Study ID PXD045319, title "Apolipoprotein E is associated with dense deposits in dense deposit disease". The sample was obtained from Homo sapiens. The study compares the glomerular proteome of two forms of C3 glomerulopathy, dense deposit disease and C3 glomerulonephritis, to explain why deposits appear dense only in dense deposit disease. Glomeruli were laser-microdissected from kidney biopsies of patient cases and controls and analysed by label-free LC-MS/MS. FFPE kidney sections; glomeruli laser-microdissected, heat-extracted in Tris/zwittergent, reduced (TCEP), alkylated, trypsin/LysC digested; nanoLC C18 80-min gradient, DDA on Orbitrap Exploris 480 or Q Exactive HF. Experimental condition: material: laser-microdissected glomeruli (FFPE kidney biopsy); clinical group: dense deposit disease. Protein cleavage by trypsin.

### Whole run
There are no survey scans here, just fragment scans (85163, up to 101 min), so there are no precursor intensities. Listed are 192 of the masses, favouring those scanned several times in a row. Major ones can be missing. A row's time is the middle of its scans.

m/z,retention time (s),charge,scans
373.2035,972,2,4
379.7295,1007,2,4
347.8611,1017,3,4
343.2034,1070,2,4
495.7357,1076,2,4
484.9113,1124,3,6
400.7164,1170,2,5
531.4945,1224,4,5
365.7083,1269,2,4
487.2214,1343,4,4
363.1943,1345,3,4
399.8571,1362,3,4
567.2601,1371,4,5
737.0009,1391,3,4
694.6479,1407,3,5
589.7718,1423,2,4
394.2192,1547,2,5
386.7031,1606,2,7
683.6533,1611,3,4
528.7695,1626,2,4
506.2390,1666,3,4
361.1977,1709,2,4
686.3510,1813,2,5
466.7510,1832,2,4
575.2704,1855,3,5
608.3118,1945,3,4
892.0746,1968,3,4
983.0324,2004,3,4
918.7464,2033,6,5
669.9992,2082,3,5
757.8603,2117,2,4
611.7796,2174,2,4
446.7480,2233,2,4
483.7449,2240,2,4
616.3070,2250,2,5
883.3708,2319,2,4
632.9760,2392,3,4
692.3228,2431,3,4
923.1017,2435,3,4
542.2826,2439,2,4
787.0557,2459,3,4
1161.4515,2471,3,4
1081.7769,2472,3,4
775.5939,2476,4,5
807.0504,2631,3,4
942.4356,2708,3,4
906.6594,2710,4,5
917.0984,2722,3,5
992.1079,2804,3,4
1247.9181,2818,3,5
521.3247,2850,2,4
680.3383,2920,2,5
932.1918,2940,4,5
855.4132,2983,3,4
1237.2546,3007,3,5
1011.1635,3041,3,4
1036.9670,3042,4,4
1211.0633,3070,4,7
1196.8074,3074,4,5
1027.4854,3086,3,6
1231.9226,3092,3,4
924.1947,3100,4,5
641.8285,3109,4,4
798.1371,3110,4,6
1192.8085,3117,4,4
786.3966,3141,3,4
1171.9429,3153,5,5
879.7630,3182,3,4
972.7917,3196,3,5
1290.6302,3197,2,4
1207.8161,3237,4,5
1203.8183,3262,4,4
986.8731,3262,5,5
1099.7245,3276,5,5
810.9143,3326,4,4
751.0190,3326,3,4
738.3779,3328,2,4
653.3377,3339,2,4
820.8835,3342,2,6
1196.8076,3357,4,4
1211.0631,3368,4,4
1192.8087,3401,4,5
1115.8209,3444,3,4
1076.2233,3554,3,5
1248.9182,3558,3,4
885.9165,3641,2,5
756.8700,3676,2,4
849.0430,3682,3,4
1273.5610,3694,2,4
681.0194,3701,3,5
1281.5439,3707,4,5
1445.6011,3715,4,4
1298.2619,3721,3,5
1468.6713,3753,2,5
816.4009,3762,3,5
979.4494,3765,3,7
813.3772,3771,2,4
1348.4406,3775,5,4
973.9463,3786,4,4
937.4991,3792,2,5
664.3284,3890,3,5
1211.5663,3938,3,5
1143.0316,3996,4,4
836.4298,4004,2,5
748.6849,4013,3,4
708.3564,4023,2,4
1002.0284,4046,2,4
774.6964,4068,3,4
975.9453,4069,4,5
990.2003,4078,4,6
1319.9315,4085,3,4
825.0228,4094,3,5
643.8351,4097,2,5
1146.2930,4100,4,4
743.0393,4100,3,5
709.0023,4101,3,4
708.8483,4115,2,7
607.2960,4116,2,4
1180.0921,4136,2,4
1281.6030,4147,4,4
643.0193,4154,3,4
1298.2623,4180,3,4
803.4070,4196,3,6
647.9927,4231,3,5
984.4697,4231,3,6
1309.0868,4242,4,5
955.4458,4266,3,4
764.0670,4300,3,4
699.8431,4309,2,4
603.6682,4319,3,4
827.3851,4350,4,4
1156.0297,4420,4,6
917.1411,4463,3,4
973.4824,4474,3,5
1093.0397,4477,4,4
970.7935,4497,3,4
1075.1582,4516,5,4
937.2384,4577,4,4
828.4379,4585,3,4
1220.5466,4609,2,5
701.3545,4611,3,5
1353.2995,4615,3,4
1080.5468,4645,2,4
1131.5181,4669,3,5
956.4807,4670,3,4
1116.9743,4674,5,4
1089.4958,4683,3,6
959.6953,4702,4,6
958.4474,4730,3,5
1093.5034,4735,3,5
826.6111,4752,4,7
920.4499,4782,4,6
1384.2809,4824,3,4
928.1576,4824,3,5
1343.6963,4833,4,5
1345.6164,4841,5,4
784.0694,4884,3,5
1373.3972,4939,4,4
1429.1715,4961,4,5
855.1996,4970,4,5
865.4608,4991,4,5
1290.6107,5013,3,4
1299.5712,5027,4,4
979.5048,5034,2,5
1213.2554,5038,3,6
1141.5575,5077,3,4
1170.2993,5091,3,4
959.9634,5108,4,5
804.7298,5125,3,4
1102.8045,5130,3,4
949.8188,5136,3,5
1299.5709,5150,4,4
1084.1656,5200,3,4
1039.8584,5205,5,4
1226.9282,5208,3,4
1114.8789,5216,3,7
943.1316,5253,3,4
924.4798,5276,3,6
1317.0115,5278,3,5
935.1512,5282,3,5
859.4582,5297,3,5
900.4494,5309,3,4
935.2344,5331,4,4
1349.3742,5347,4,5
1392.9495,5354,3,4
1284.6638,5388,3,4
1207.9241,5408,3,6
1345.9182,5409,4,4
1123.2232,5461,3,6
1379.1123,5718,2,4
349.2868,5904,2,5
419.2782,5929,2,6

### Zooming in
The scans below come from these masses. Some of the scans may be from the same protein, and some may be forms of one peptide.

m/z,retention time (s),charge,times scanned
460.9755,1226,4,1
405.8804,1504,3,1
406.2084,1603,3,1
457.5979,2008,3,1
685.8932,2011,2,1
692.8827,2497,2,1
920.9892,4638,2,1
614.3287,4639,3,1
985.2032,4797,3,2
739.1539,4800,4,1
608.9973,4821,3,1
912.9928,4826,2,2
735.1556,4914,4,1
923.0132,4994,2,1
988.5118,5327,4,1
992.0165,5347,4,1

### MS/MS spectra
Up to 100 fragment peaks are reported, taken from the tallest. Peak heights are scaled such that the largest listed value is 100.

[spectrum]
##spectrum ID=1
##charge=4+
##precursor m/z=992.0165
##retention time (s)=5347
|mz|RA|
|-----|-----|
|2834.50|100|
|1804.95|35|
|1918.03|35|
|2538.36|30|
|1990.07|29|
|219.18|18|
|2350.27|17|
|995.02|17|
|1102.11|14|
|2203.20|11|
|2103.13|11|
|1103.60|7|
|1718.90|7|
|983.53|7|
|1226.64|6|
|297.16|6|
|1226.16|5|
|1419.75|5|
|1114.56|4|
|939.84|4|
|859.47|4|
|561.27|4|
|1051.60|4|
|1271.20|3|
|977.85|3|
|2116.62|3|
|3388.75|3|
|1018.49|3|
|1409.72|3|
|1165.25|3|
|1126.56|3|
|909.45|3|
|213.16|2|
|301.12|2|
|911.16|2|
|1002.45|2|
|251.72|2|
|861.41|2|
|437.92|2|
Putative peptide: unassigned

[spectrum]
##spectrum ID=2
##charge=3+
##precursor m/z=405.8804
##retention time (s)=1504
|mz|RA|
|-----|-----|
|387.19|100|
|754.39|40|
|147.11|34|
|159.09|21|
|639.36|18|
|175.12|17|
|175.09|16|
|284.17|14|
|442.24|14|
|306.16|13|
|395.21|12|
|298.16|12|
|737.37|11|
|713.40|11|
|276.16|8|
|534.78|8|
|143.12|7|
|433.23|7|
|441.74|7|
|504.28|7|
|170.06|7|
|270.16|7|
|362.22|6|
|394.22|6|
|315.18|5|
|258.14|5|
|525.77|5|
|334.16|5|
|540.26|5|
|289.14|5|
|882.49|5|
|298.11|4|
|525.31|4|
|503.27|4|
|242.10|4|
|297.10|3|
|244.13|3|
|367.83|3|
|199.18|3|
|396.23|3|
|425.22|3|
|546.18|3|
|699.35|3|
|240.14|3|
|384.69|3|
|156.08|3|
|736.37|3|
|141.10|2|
Putative peptide: FWKDNLQHK (very strong, 99%)
Matched peaks: y6+ at 754.39 | y1+ at 147.11 | imm. W at 159.09 | y5+ at 639.36 | y2+ at 284.17 | a2+ at 306.16 | y3-NH3+ at 395.21 | y6-NH3+ at 737.37 | y8++ at 534.78 | y7-NH3++ at 433.23 | y7++ at 441.74 | y3-H2O+ at 394.22 | int WK at 315.18 | y8-H2O++ at 525.77 | b2+ at 334.16 | b4++ at 289.14 | y7+ at 882.49 | y4+ at 525.31 | int KD at 244.13 | y6-H2O+ at 736.37

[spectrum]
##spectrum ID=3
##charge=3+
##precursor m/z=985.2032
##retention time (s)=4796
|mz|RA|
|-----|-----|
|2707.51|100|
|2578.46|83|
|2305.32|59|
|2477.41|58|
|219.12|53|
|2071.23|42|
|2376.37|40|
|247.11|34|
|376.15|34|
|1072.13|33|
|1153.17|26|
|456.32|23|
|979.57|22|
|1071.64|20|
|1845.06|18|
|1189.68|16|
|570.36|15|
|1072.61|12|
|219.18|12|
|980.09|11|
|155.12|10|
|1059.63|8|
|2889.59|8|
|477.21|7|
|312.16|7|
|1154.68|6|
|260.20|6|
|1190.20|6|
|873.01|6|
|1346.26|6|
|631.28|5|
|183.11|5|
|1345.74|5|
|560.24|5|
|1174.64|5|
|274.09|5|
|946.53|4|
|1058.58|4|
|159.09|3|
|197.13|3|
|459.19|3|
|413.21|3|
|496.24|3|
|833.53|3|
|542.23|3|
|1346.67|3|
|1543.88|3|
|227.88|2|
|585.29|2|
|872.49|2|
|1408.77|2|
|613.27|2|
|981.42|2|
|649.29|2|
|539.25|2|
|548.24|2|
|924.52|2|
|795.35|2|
Putative peptide: M(+15.99)VETTAYALLTSLNLK(+14.02)DINYVNPVIK (strong, 85%) / something unlisted (very weak, 15%)
Matched peaks: y24+ at 2707.51 | y23+ at 2578.46 | y20+ at 2305.32 | y22+ at 2477.41 | a2+ at 219.12 | y18+ at 2071.23 | y21+ at 2376.37 | b2+ at 247.11 | b3+ at 376.15 | y20++ at 1153.17 | y4+ at 456.32 | y17++ at 979.57 | y19++ at 1071.64 | y16+ at 1845.06 | y5+ at 570.36 | y9+ at 1059.63 | b4+ at 477.21 | b3-CH4SO+ at 312.16 | y2+ at 260.20 | b6-H2O+ at 631.28 | b2-CH4SO+ at 183.11 | y24-NH3++ at 1345.74 | b5-H2O+ at 560.24 | y10+ at 1174.64 | y8+ at 946.53 | int PV at 197.13 | b4-H2O+ at 459.19 | y13+ at 1543.88 | b6+ at 649.29

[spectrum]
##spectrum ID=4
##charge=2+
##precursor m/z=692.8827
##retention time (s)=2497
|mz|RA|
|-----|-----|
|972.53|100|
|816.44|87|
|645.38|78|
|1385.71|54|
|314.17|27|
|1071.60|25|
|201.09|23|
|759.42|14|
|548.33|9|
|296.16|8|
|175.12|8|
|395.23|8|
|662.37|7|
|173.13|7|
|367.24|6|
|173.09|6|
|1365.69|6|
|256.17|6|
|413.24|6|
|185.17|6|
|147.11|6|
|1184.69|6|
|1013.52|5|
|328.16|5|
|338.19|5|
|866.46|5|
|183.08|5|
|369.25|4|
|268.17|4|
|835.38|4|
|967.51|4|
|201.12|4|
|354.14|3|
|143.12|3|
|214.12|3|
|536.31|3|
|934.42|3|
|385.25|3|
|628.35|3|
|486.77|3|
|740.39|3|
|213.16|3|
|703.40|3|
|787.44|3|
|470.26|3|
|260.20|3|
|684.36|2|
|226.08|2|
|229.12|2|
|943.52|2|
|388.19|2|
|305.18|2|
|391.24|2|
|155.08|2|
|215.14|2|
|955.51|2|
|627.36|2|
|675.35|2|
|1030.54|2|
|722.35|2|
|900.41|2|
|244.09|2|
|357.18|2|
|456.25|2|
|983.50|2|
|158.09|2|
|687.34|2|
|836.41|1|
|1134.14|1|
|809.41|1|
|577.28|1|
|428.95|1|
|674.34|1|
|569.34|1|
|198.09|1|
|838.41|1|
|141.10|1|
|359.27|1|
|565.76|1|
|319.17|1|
Putative peptide: EALVK(+27.99)GNPPIYR (strong, 90%)
Matched peaks: y8+ at 972.53 | y7+ at 816.44 | y5+ at 645.38 | b3+ at 314.17 | y9+ at 1071.60 | b2+ at 201.09 | y6+ at 759.42 | y4+ at 548.33 | b3-H2O+ at 296.16 | y1+ at 175.12 | b4-H2O+ at 395.23 | a2+ at 173.09 | int VK(+27.99) at 256.17 | b4+ at 413.24 | int LV-CO at 185.17 | y10+ at 1184.69 | int K(+27.99)GN at 328.16 | y2+ at 338.19 | b2-H2O+ at 183.08 | int LVK(+27.99) at 369.25 | int K(+27.99)G at 214.12 | y9++ at 536.31 | a4+ at 385.25 | y5-NH3+ at 628.35 | y8++ at 486.77 | b7+ at 740.39 | int LV at 213.16 | y8-NH3+ at 955.51 | y1-NH3+ at 158.09 | b5+ at 569.34

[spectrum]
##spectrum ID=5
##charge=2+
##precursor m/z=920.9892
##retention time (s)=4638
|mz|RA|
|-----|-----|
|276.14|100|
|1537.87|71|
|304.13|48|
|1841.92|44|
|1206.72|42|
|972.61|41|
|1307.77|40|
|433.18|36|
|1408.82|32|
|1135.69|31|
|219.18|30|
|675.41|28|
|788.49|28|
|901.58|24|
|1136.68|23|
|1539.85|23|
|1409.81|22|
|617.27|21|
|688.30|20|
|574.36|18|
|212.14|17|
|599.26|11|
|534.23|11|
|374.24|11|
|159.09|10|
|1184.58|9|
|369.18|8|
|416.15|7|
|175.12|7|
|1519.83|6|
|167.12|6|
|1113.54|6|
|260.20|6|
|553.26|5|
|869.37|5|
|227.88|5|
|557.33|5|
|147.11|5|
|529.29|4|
Putative peptide: (+57.02)-M(+15.99)VETTAYALLTSLNLK (moderate, 70%) / something unlisted (very weak, 30%)
Matched peaks: a2+ at 276.14 | y14+ at 1537.87 | b2+ at 304.13 | y11+ at 1206.72 | y9+ at 972.61 | y12+ at 1307.77 | b3+ at 433.18 | y13+ at 1408.82 | y10+ at 1135.69 | y6+ at 675.41 | y7+ at 788.49 | y8+ at 901.58 | b5-H2O+ at 617.27 | b6-H2O+ at 688.30 | y5+ at 574.36 | b4+ at 534.23 | y3+ at 374.24 | b3-CH4SO+ at 369.18 | y14-H2O+ at 1519.83 | y2+ at 260.20 | b7+ at 869.37 | y5-NH3+ at 557.33 | y1+ at 147.11

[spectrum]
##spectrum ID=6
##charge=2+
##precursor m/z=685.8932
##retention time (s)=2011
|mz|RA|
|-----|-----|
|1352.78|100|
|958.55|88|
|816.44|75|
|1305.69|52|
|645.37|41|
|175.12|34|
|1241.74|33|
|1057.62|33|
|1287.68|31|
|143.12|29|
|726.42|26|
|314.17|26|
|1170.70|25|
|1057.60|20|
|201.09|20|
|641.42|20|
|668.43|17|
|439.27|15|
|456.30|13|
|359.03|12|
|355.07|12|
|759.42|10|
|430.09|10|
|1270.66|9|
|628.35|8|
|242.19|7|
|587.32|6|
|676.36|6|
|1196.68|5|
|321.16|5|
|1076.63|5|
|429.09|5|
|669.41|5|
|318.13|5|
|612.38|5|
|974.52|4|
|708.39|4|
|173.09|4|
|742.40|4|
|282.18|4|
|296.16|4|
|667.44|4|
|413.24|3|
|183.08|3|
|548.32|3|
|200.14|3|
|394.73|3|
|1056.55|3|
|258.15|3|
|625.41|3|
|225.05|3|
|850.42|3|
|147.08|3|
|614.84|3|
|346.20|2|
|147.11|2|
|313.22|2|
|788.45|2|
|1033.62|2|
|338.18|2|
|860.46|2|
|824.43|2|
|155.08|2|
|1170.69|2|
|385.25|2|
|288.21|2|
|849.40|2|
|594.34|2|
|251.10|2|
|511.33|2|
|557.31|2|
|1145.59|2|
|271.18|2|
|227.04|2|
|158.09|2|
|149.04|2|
Compared with scan 4, this peptide measures about 13.98 Da lighter. The peaks in common include scan 4's b3+, b4+, y1+, y2+, y4+, y5+, y6+ and y7+. Moved by the same mass: scan 4's b7+ to 726.42, y8+ to 958.55, y9+ to 1057.62, y10+ to 1170.69.
Putative peptide: EALVK(+14.02)GNPPIYR (strong, 90%)
Matched peaks: y8+ at 958.55 | y7+ at 816.44 | y5+ at 645.37 | y1+ at 175.12 | y11+ at 1241.74 | y9+ at 1057.62 | b7+ at 726.42 | b3+ at 314.17 | b2+ at 201.09 | y6+ at 759.42 | y5-NH3+ at 628.35 | int VK(+14.02) at 242.19 | b11+ at 1196.68 | y2-NH3+ at 321.16 | b6+ at 612.38 | a2+ at 173.09 | y6-NH3+ at 742.40 | b3-H2O+ at 296.16 | b4+ at 413.24 | b2-H2O+ at 183.08 | y4+ at 548.32 | int K(+14.02)G at 200.14 | b10+ at 1033.62 | y2+ at 338.18 | y10+ at 1170.69 | a4+ at 385.25 | y1-NH3+ at 158.09

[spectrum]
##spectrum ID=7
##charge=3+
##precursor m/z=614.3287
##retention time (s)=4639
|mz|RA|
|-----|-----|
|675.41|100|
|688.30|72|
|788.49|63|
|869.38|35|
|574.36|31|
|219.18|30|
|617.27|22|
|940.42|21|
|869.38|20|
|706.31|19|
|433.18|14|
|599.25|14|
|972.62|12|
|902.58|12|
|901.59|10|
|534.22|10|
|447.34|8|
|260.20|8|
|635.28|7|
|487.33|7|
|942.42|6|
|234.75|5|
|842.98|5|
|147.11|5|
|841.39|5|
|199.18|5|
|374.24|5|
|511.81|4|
Putative peptide: (+57.02)-M(+15.99)VETTAYALLTSLNLK (moderate, 75%) / something unlisted (very weak, 25%)
Matched peaks: y6+ at 675.41 | b6-H2O+ at 688.30 | y7+ at 788.49 | y5+ at 574.36 | b5-H2O+ at 617.27 | b8+ at 940.42 | b7+ at 869.38 | b6+ at 706.31 | b3+ at 433.18 | y9+ at 972.62 | y8+ at 901.59 | b4+ at 534.22 | y2+ at 260.20 | b5+ at 635.28 | y4+ at 487.33 | y1+ at 147.11 | a7+ at 841.39 | y3+ at 374.24

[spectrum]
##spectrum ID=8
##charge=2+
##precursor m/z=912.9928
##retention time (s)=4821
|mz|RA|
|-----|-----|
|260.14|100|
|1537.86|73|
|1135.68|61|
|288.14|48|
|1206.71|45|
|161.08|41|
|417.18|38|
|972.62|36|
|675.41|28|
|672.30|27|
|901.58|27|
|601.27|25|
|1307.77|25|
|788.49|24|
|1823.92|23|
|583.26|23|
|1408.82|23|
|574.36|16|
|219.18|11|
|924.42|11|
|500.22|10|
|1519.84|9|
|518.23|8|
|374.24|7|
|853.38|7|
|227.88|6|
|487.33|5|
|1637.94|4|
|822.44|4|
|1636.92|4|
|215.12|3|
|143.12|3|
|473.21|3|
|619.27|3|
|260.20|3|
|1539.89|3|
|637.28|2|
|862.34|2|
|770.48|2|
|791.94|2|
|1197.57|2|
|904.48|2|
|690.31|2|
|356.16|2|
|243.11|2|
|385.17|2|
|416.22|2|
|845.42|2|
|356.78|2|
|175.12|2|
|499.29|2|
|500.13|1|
Putative peptide: (+57.02)-MVETTAYALLTSLNLK (moderate, 80%) / M(+57.02)VETTAYALLTSLNLK (very weak, 10%)
Positional isomers that this scan does not fully resolve.
Matched peaks under the best match: a2+ at 260.14 | y14+ at 1537.86 | y10+ at 1135.68 | b2+ at 288.14 | y11+ at 1206.71 | a1+ at 161.08 | b3+ at 417.18 | y9+ at 972.62 | y6+ at 675.41 | b6-H2O+ at 672.30 | y8+ at 901.58 | b5-H2O+ at 601.27 | y12+ at 1307.77 | y7+ at 788.49 | y13+ at 1408.82 | y5+ at 574.36 | b8+ at 924.42 | b4-H2O+ at 500.22 | y14-H2O+ at 1519.84 | b4+ at 518.23 | y3+ at 374.24 | b7+ at 853.38 | y4+ at 487.33 | y15+ iso1 at 1637.94 | y15+ at 1636.92 | b5+ at 619.27 | y2+ at 260.20 | y7-H2O+ at 770.48 | precursor-NH3++ at 904.48 | b6+ at 690.31 | int TSLN at 416.22

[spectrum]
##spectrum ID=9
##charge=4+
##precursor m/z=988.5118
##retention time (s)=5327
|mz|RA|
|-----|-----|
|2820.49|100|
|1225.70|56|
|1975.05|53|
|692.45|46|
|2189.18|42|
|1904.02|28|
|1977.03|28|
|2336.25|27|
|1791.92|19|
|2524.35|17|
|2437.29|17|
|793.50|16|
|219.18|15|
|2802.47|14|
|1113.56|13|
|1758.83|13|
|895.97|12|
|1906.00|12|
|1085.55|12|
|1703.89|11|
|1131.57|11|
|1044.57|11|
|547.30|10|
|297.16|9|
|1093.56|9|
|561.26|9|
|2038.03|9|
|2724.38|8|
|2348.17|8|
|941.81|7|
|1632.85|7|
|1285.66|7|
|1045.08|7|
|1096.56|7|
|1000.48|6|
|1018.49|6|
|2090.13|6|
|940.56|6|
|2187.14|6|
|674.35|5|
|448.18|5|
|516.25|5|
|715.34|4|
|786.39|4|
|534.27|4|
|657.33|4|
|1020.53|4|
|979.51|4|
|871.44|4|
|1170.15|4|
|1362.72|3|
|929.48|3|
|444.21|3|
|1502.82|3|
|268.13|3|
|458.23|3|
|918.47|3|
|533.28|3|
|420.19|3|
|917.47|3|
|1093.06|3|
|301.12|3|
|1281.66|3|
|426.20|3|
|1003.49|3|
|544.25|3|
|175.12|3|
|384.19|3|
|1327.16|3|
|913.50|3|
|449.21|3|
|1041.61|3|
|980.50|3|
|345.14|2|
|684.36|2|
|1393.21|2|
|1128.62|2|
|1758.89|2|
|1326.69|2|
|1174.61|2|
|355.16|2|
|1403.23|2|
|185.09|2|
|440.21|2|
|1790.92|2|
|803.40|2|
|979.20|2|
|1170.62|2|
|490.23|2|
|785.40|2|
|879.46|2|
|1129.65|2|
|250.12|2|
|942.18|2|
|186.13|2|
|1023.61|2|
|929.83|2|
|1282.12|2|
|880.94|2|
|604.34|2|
Putative peptide: ADNFLLENTLPAQSTFTLAISAYALSLGDKTHPQFR (very strong, 99%)
Matched peaks: y26+ at 2820.49 | y18+ at 1975.05 | y20+ at 2189.18 | y17+ at 1904.02 | y21+ at 2336.25 | y23+ at 2524.35 | y22+ at 2437.29 | y26-H2O+ at 2802.47 | b10-H2O+ at 1113.56 | y16++ at 895.97 | y9+ at 1085.55 | y15+ at 1703.89 | b10+ at 1131.57 | y19++ at 1044.57 | y4+ at 547.30 | int PAQ at 297.16 | b5+ at 561.26 | y14+ at 1632.85 | y11+ at 1285.66 | b9-H2O+ at 1000.48 | b9+ at 1018.49 | b6+ at 674.35 | b4+ at 448.18 | y9-H2O++ at 534.27 | b6-NH3+ at 657.33 | y18-NH3++ at 979.51 | int LENT at 458.23 | a5+ at 533.28 | a4+ at 420.19 | b3+ at 301.12 | b12-H2O+ at 1281.66 | b5-NH3+ at 544.25 | y1+ at 175.12 | y7+ at 913.50 | int ENT at 345.14 | y5+ at 684.36 | y24++ at 1326.69 | y16+ at 1790.92 | b7+ at 803.40 | int DNFL at 490.23 | y6+ at 785.40

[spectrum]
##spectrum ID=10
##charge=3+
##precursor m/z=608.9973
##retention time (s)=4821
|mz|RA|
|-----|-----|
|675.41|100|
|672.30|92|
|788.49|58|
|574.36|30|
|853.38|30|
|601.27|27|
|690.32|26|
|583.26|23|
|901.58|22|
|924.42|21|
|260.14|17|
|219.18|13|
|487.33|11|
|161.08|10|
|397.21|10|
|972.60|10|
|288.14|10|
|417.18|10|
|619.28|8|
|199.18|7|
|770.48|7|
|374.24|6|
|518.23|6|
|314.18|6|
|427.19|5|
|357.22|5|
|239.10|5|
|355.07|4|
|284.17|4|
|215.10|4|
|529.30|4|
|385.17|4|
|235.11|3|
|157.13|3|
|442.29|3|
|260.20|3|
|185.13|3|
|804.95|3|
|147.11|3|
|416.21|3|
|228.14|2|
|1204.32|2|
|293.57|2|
Putative peptide: (+57.02)-MVETTAYALLTSLNLK (moderate, 70%) / something unlisted (very weak, 30%)
Matched peaks: y6+ at 675.41 | b6-H2O+ at 672.30 | y7+ at 788.49 | y5+ at 574.36 | b7+ at 853.38 | b5-H2O+ at 601.27 | b6+ at 690.32 | y8+ at 901.58 | b8+ at 924.42 | a2+ at 260.14 | y4+ at 487.33 | a1+ at 161.08 | y9+ at 972.60 | b2+ at 288.14 | b3+ at 417.18 | b5+ at 619.28 | y7-H2O+ at 770.48 | y3+ at 374.24 | b4+ at 518.23 | y3-NH3+ at 357.22 | int AY at 235.11 | int AL-CO at 157.13 | y8-H2O++ at 442.29 | y2+ at 260.20 | int AL at 185.13 | y1+ at 147.11 | int LN at 228.14

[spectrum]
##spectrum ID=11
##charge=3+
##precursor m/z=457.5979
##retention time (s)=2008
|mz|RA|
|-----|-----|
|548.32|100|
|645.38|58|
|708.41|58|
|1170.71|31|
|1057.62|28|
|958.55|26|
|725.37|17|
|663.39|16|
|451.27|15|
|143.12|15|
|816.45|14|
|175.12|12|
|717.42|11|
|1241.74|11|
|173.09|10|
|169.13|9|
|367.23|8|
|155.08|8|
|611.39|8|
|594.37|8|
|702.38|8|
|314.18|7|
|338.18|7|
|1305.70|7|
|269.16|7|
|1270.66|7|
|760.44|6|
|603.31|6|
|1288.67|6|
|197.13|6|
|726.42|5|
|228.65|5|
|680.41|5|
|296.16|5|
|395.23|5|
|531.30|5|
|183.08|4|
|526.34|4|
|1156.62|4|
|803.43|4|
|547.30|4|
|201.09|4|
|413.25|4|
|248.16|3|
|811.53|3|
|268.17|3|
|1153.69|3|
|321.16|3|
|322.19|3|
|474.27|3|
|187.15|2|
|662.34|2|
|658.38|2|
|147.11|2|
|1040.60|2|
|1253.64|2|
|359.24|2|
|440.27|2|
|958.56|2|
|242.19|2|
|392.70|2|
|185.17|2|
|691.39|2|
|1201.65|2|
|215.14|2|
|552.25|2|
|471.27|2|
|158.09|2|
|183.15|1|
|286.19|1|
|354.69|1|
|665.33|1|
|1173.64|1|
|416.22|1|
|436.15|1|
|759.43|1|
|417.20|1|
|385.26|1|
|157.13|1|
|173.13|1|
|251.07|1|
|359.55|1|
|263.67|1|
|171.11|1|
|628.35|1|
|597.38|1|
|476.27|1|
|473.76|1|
The same neutral mass as scan 6, in a different charge state and at about the same time. The peaks in common include that scan's y4+, y5+, y6+, y7+, y8+, y9+, y10+ and y11+.
Putative peptide: EALVK(+14.02)GNPPIYR (strong, 90%)
Matched peaks: y4+ at 548.32 | y5+ at 645.38 | b7-H2O+ at 708.41 | y10+ at 1170.71 | y9+ at 1057.62 | y8+ at 958.55 | y3+ at 451.27 | y7+ at 816.45 | y1+ at 175.12 | y11+ at 1241.74 | a2+ at 173.09 | b6-H2O+ at 594.37 | int K(+14.02)GN at 314.18 | y2+ at 338.18 | b7+ at 726.42 | b3-H2O+ at 296.16 | b4-H2O+ at 395.23 | y4-NH3+ at 531.30 | b2-H2O+ at 183.08 | b2+ at 201.09 | int VK(+14.02)GN at 413.25 | y10-NH3+ at 1153.69 | y2-NH3+ at 321.16 | y9-NH3+ at 1040.60 | int VK(+14.02) at 242.19 | y8-NH3++ at 471.27 | y1-NH3+ at 158.09 | y6+ at 759.43 | y5-NH3+ at 628.35

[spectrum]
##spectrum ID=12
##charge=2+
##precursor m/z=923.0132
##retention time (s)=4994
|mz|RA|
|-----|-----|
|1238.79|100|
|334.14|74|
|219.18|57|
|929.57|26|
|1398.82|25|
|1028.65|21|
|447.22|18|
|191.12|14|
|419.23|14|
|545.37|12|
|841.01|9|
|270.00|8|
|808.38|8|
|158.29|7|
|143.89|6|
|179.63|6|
Putative peptide: AFDIC(+57.02)PLVK(+27.99)IDTALIK (weak, 40%) / something unlisted (weak, 60%)
Matched peaks: y11+ at 1238.79 | b3+ at 334.14 | y8+ at 929.57 | y12+ at 1398.82 | y9+ at 1028.65 | b4+ at 447.22 | a2+ at 191.12 | a4+ at 419.23 | y5+ at 545.37

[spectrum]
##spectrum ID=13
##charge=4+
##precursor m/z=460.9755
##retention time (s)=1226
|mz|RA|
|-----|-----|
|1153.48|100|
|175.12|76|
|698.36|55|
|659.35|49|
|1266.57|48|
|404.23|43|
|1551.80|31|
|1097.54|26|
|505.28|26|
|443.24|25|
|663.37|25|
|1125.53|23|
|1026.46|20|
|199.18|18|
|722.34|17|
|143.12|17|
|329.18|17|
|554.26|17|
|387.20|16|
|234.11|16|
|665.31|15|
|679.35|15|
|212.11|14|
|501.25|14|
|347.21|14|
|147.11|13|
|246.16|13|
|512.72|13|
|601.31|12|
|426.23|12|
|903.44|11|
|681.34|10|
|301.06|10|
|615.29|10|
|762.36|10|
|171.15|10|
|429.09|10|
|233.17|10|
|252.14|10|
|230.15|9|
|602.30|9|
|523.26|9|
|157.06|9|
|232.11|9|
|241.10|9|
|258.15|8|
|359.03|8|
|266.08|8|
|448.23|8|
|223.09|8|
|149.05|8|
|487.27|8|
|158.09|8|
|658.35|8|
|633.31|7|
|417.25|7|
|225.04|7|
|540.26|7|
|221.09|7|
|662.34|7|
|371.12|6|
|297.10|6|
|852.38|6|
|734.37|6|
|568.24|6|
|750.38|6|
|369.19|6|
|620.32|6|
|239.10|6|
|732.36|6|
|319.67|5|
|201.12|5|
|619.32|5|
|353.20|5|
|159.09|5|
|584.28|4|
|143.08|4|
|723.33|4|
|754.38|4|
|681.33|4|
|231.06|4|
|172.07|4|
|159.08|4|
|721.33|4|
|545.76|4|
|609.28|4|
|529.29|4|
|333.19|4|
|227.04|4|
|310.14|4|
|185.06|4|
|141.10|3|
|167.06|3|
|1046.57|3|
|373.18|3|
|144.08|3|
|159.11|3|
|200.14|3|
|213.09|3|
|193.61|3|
Putative peptide: DN(+0.98)LQHKDSSVPNTGTAR (very strong, 98%)
Matched peaks: y1+ at 175.12 | y7-H2O+ at 698.36 | y4+ at 404.23 | a10+ at 1097.54 | y5+ at 505.28 | b10+ at 1125.53 | b9+ at 1026.46 | b10-H2O++ at 554.26 | y4-NH3+ at 387.20 | y3+ at 347.21 | y2+ at 246.16 | y6-H2O+ at 601.31 | y6-NH3+ at 602.30 | y5-H2O+ at 487.27 | y1-NH3+ at 158.09 | b6++ at 369.19 | y6+ at 619.32 | b2+ at 231.06 | y4-H2O++ at 193.61

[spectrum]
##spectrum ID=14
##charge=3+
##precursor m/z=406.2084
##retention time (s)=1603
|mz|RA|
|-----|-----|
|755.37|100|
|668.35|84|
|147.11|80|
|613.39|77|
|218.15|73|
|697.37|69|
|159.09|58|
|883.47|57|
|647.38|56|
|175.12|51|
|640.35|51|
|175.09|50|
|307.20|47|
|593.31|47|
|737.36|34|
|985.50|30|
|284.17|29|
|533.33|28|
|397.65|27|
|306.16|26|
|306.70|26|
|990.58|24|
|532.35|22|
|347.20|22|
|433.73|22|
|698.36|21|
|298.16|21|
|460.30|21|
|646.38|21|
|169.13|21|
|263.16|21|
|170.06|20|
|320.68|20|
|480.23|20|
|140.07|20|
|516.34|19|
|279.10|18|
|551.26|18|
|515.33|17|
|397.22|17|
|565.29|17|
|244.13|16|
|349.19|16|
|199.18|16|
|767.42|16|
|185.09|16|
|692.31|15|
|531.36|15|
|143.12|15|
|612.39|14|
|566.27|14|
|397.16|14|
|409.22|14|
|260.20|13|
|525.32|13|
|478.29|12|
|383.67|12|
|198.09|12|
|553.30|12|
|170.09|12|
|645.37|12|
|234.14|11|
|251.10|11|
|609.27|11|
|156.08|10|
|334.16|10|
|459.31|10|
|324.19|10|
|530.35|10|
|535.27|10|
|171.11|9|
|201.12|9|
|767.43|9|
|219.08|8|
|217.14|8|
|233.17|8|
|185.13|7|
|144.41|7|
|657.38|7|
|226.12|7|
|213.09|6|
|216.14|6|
Against scan 2, this peptide measures about 0.98 Da heavier. Shared peaks include scan 2's b2+, y1+, y2+ and y4+. Shifted by that mass, divided by the ion's charge: scan 2's y5+ to 640.35, y6+ to 755.37, y7+ to 883.47, y8++ to 535.27.
Putative peptide: FWKDN(+0.98)LQHK (very strong, 99%)
Matched peaks: y6+ at 755.37 | y1+ at 147.11 | imm. W at 159.09 | y7+ at 883.47 | y5+ at 640.35 | y6-H2O+ at 737.36 | y2+ at 284.17 | a2+ at 306.16 | y7-NH3++ at 433.73 | y4++ at 263.16 | y5++ at 320.68 | b5+ at 692.31 | y4+ at 525.32 | b2+ at 334.16 | y8++ at 535.27

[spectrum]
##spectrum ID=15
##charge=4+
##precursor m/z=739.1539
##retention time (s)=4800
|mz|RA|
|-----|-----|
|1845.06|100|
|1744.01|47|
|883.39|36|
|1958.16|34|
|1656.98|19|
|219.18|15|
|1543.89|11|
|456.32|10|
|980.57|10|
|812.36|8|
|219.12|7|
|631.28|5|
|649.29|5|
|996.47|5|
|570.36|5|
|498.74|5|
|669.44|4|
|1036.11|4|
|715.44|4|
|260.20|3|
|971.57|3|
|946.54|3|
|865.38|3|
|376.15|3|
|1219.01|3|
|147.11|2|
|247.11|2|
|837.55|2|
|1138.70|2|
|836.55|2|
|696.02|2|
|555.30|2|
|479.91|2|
The same neutral mass as scan 3, in a different charge state and at about the same time. Recurring here: scan 3's b3+, b6+, y2+, y4+, y5+, y8+, y13+ and y16+.
Putative peptide: M(+15.99)VETTAYALLTSLNLK(+14.02)DINYVNPVIK (moderate, 75%) / M(+15.99)VETTAYALLTSLNLKD(+14.02)INYVNPVIK (very weak, 10%) / something unlisted (very weak, 15%)
Positional isomers that this scan does not fully resolve.
Matched peaks under the best match: y16+ at 1845.06 | y15+ at 1744.01 | b8+ at 883.39 | y17+ at 1958.16 | y14+ at 1656.98 | y13+ at 1543.89 | y4+ at 456.32 | b7+ at 812.36 | a2+ at 219.12 | b6-H2O+ at 631.28 | b6+ at 649.29 | b9+ at 996.47 | y5+ at 570.36 | y6+ at 669.44 | y18++ at 1036.11 | y12++ at 715.44 | y2+ at 260.20 | y8+ at 946.54 | b8-H2O+ at 865.38 | b3+ at 376.15 | y1+ at 147.11 | b2+ at 247.11

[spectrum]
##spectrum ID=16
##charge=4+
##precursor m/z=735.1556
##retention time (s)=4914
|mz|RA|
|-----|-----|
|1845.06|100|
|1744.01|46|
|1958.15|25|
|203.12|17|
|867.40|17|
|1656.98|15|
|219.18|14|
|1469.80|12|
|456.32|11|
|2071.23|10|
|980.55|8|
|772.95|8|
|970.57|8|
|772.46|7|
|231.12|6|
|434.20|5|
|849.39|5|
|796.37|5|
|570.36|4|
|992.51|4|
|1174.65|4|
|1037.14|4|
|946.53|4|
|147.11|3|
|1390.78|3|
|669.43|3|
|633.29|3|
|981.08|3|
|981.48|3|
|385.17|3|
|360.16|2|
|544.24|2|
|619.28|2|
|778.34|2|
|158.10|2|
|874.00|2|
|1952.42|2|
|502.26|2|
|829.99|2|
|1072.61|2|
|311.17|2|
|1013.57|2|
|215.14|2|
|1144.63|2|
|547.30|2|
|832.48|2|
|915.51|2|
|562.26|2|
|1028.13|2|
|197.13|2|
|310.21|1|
Against scan 3, the neutral mass is about 15.99 Da lighter. The peaks in common include that scan's y4+, y5+, y8+, y10+, y16+ and y18+. Shifted by that mass: that scan's b2+ to 231.12, b3+ to 360.16, b6+ to 633.29.
Putative peptide: MVETTAYALLTSLNLK(+14.02)DINYVNPVIK (strong, 85%) / something unlisted (very weak, 15%)
Matched peaks: y16+ at 1845.06 | y15+ at 1744.01 | y17+ at 1958.15 | a2+ at 203.12 | b8+ at 867.40 | y14+ at 1656.98 | y4+ at 456.32 | y18+ at 2071.23 | y13++ iso1 at 772.95 | y17-H2O++ at 970.57 | y13++ at 772.46 | b2+ at 231.12 | b8-H2O+ at 849.39 | b7+ at 796.37 | y5+ at 570.36 | y10+ at 1174.65 | y8+ at 946.53 | y1+ at 147.11 | y6+ at 669.43 | b6+ at 633.29 | b3+ at 360.16 | b5-H2O+ at 544.24 | b7-H2O+ at 778.34 | int VNP at 311.17 | int LT at 215.14 | b5+ at 562.26 | int PV at 197.13 | int PVI at 310.21

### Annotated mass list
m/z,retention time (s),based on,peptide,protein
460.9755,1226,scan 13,DN(+0.98)LQHKDSSVPNTGTAR,C5
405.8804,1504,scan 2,FWKDNLQHK,C5
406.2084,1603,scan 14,FWKDN(+0.98)LQHK,C5
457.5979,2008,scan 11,EALVK(+14.02)GNPPIYR,C5
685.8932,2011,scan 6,EALVK(+14.02)GNPPIYR,C5
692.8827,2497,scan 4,EALVK(+27.99)GNPPIYR,C5
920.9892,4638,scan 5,(+57.02)-M(+15.99)VETTAYALLTSLNLK (uncertain),"C5, if the peptide is right"
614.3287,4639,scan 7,(+57.02)-M(+15.99)VETTAYALLTSLNLK (uncertain),"C5, if the peptide is right"
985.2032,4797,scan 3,M(+15.99)VETTAYALLTSLNLK(+14.02)DINYVNPVIK,C5
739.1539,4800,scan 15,M(+15.99)VETTAYALLTSLNLK(+14.02)DINYVNPVIK (site uncertain),C5
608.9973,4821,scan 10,(+57.02)-MVETTAYALLTSLNLK (uncertain),"C5, if the peptide is right"
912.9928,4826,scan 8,(+57.02)-MVETTAYALLTSLNLK (site uncertain),C5
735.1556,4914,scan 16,MVETTAYALLTSLNLK(+14.02)DINYVNPVIK,C5
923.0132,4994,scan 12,AFDIC(+57.02)PLVK(+27.99)IDTALIK (only a guess),"C5, if the peptide is right"
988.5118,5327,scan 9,ADNFLLENTLPAQSTFTLAISAYALSLGDKTHPQFR,C5
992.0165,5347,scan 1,not assigned,-

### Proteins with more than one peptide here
- Scans 2, 3, 4, 6, 8, 9, 11, 13, 14, 15 and 16: 6 peptides of Complement C5 (C5, P01031). These scans cover residues 1171-1206 and 1215-1272 of its 1676 residues. Scans 5, 7, 10 and 12 may belong here too.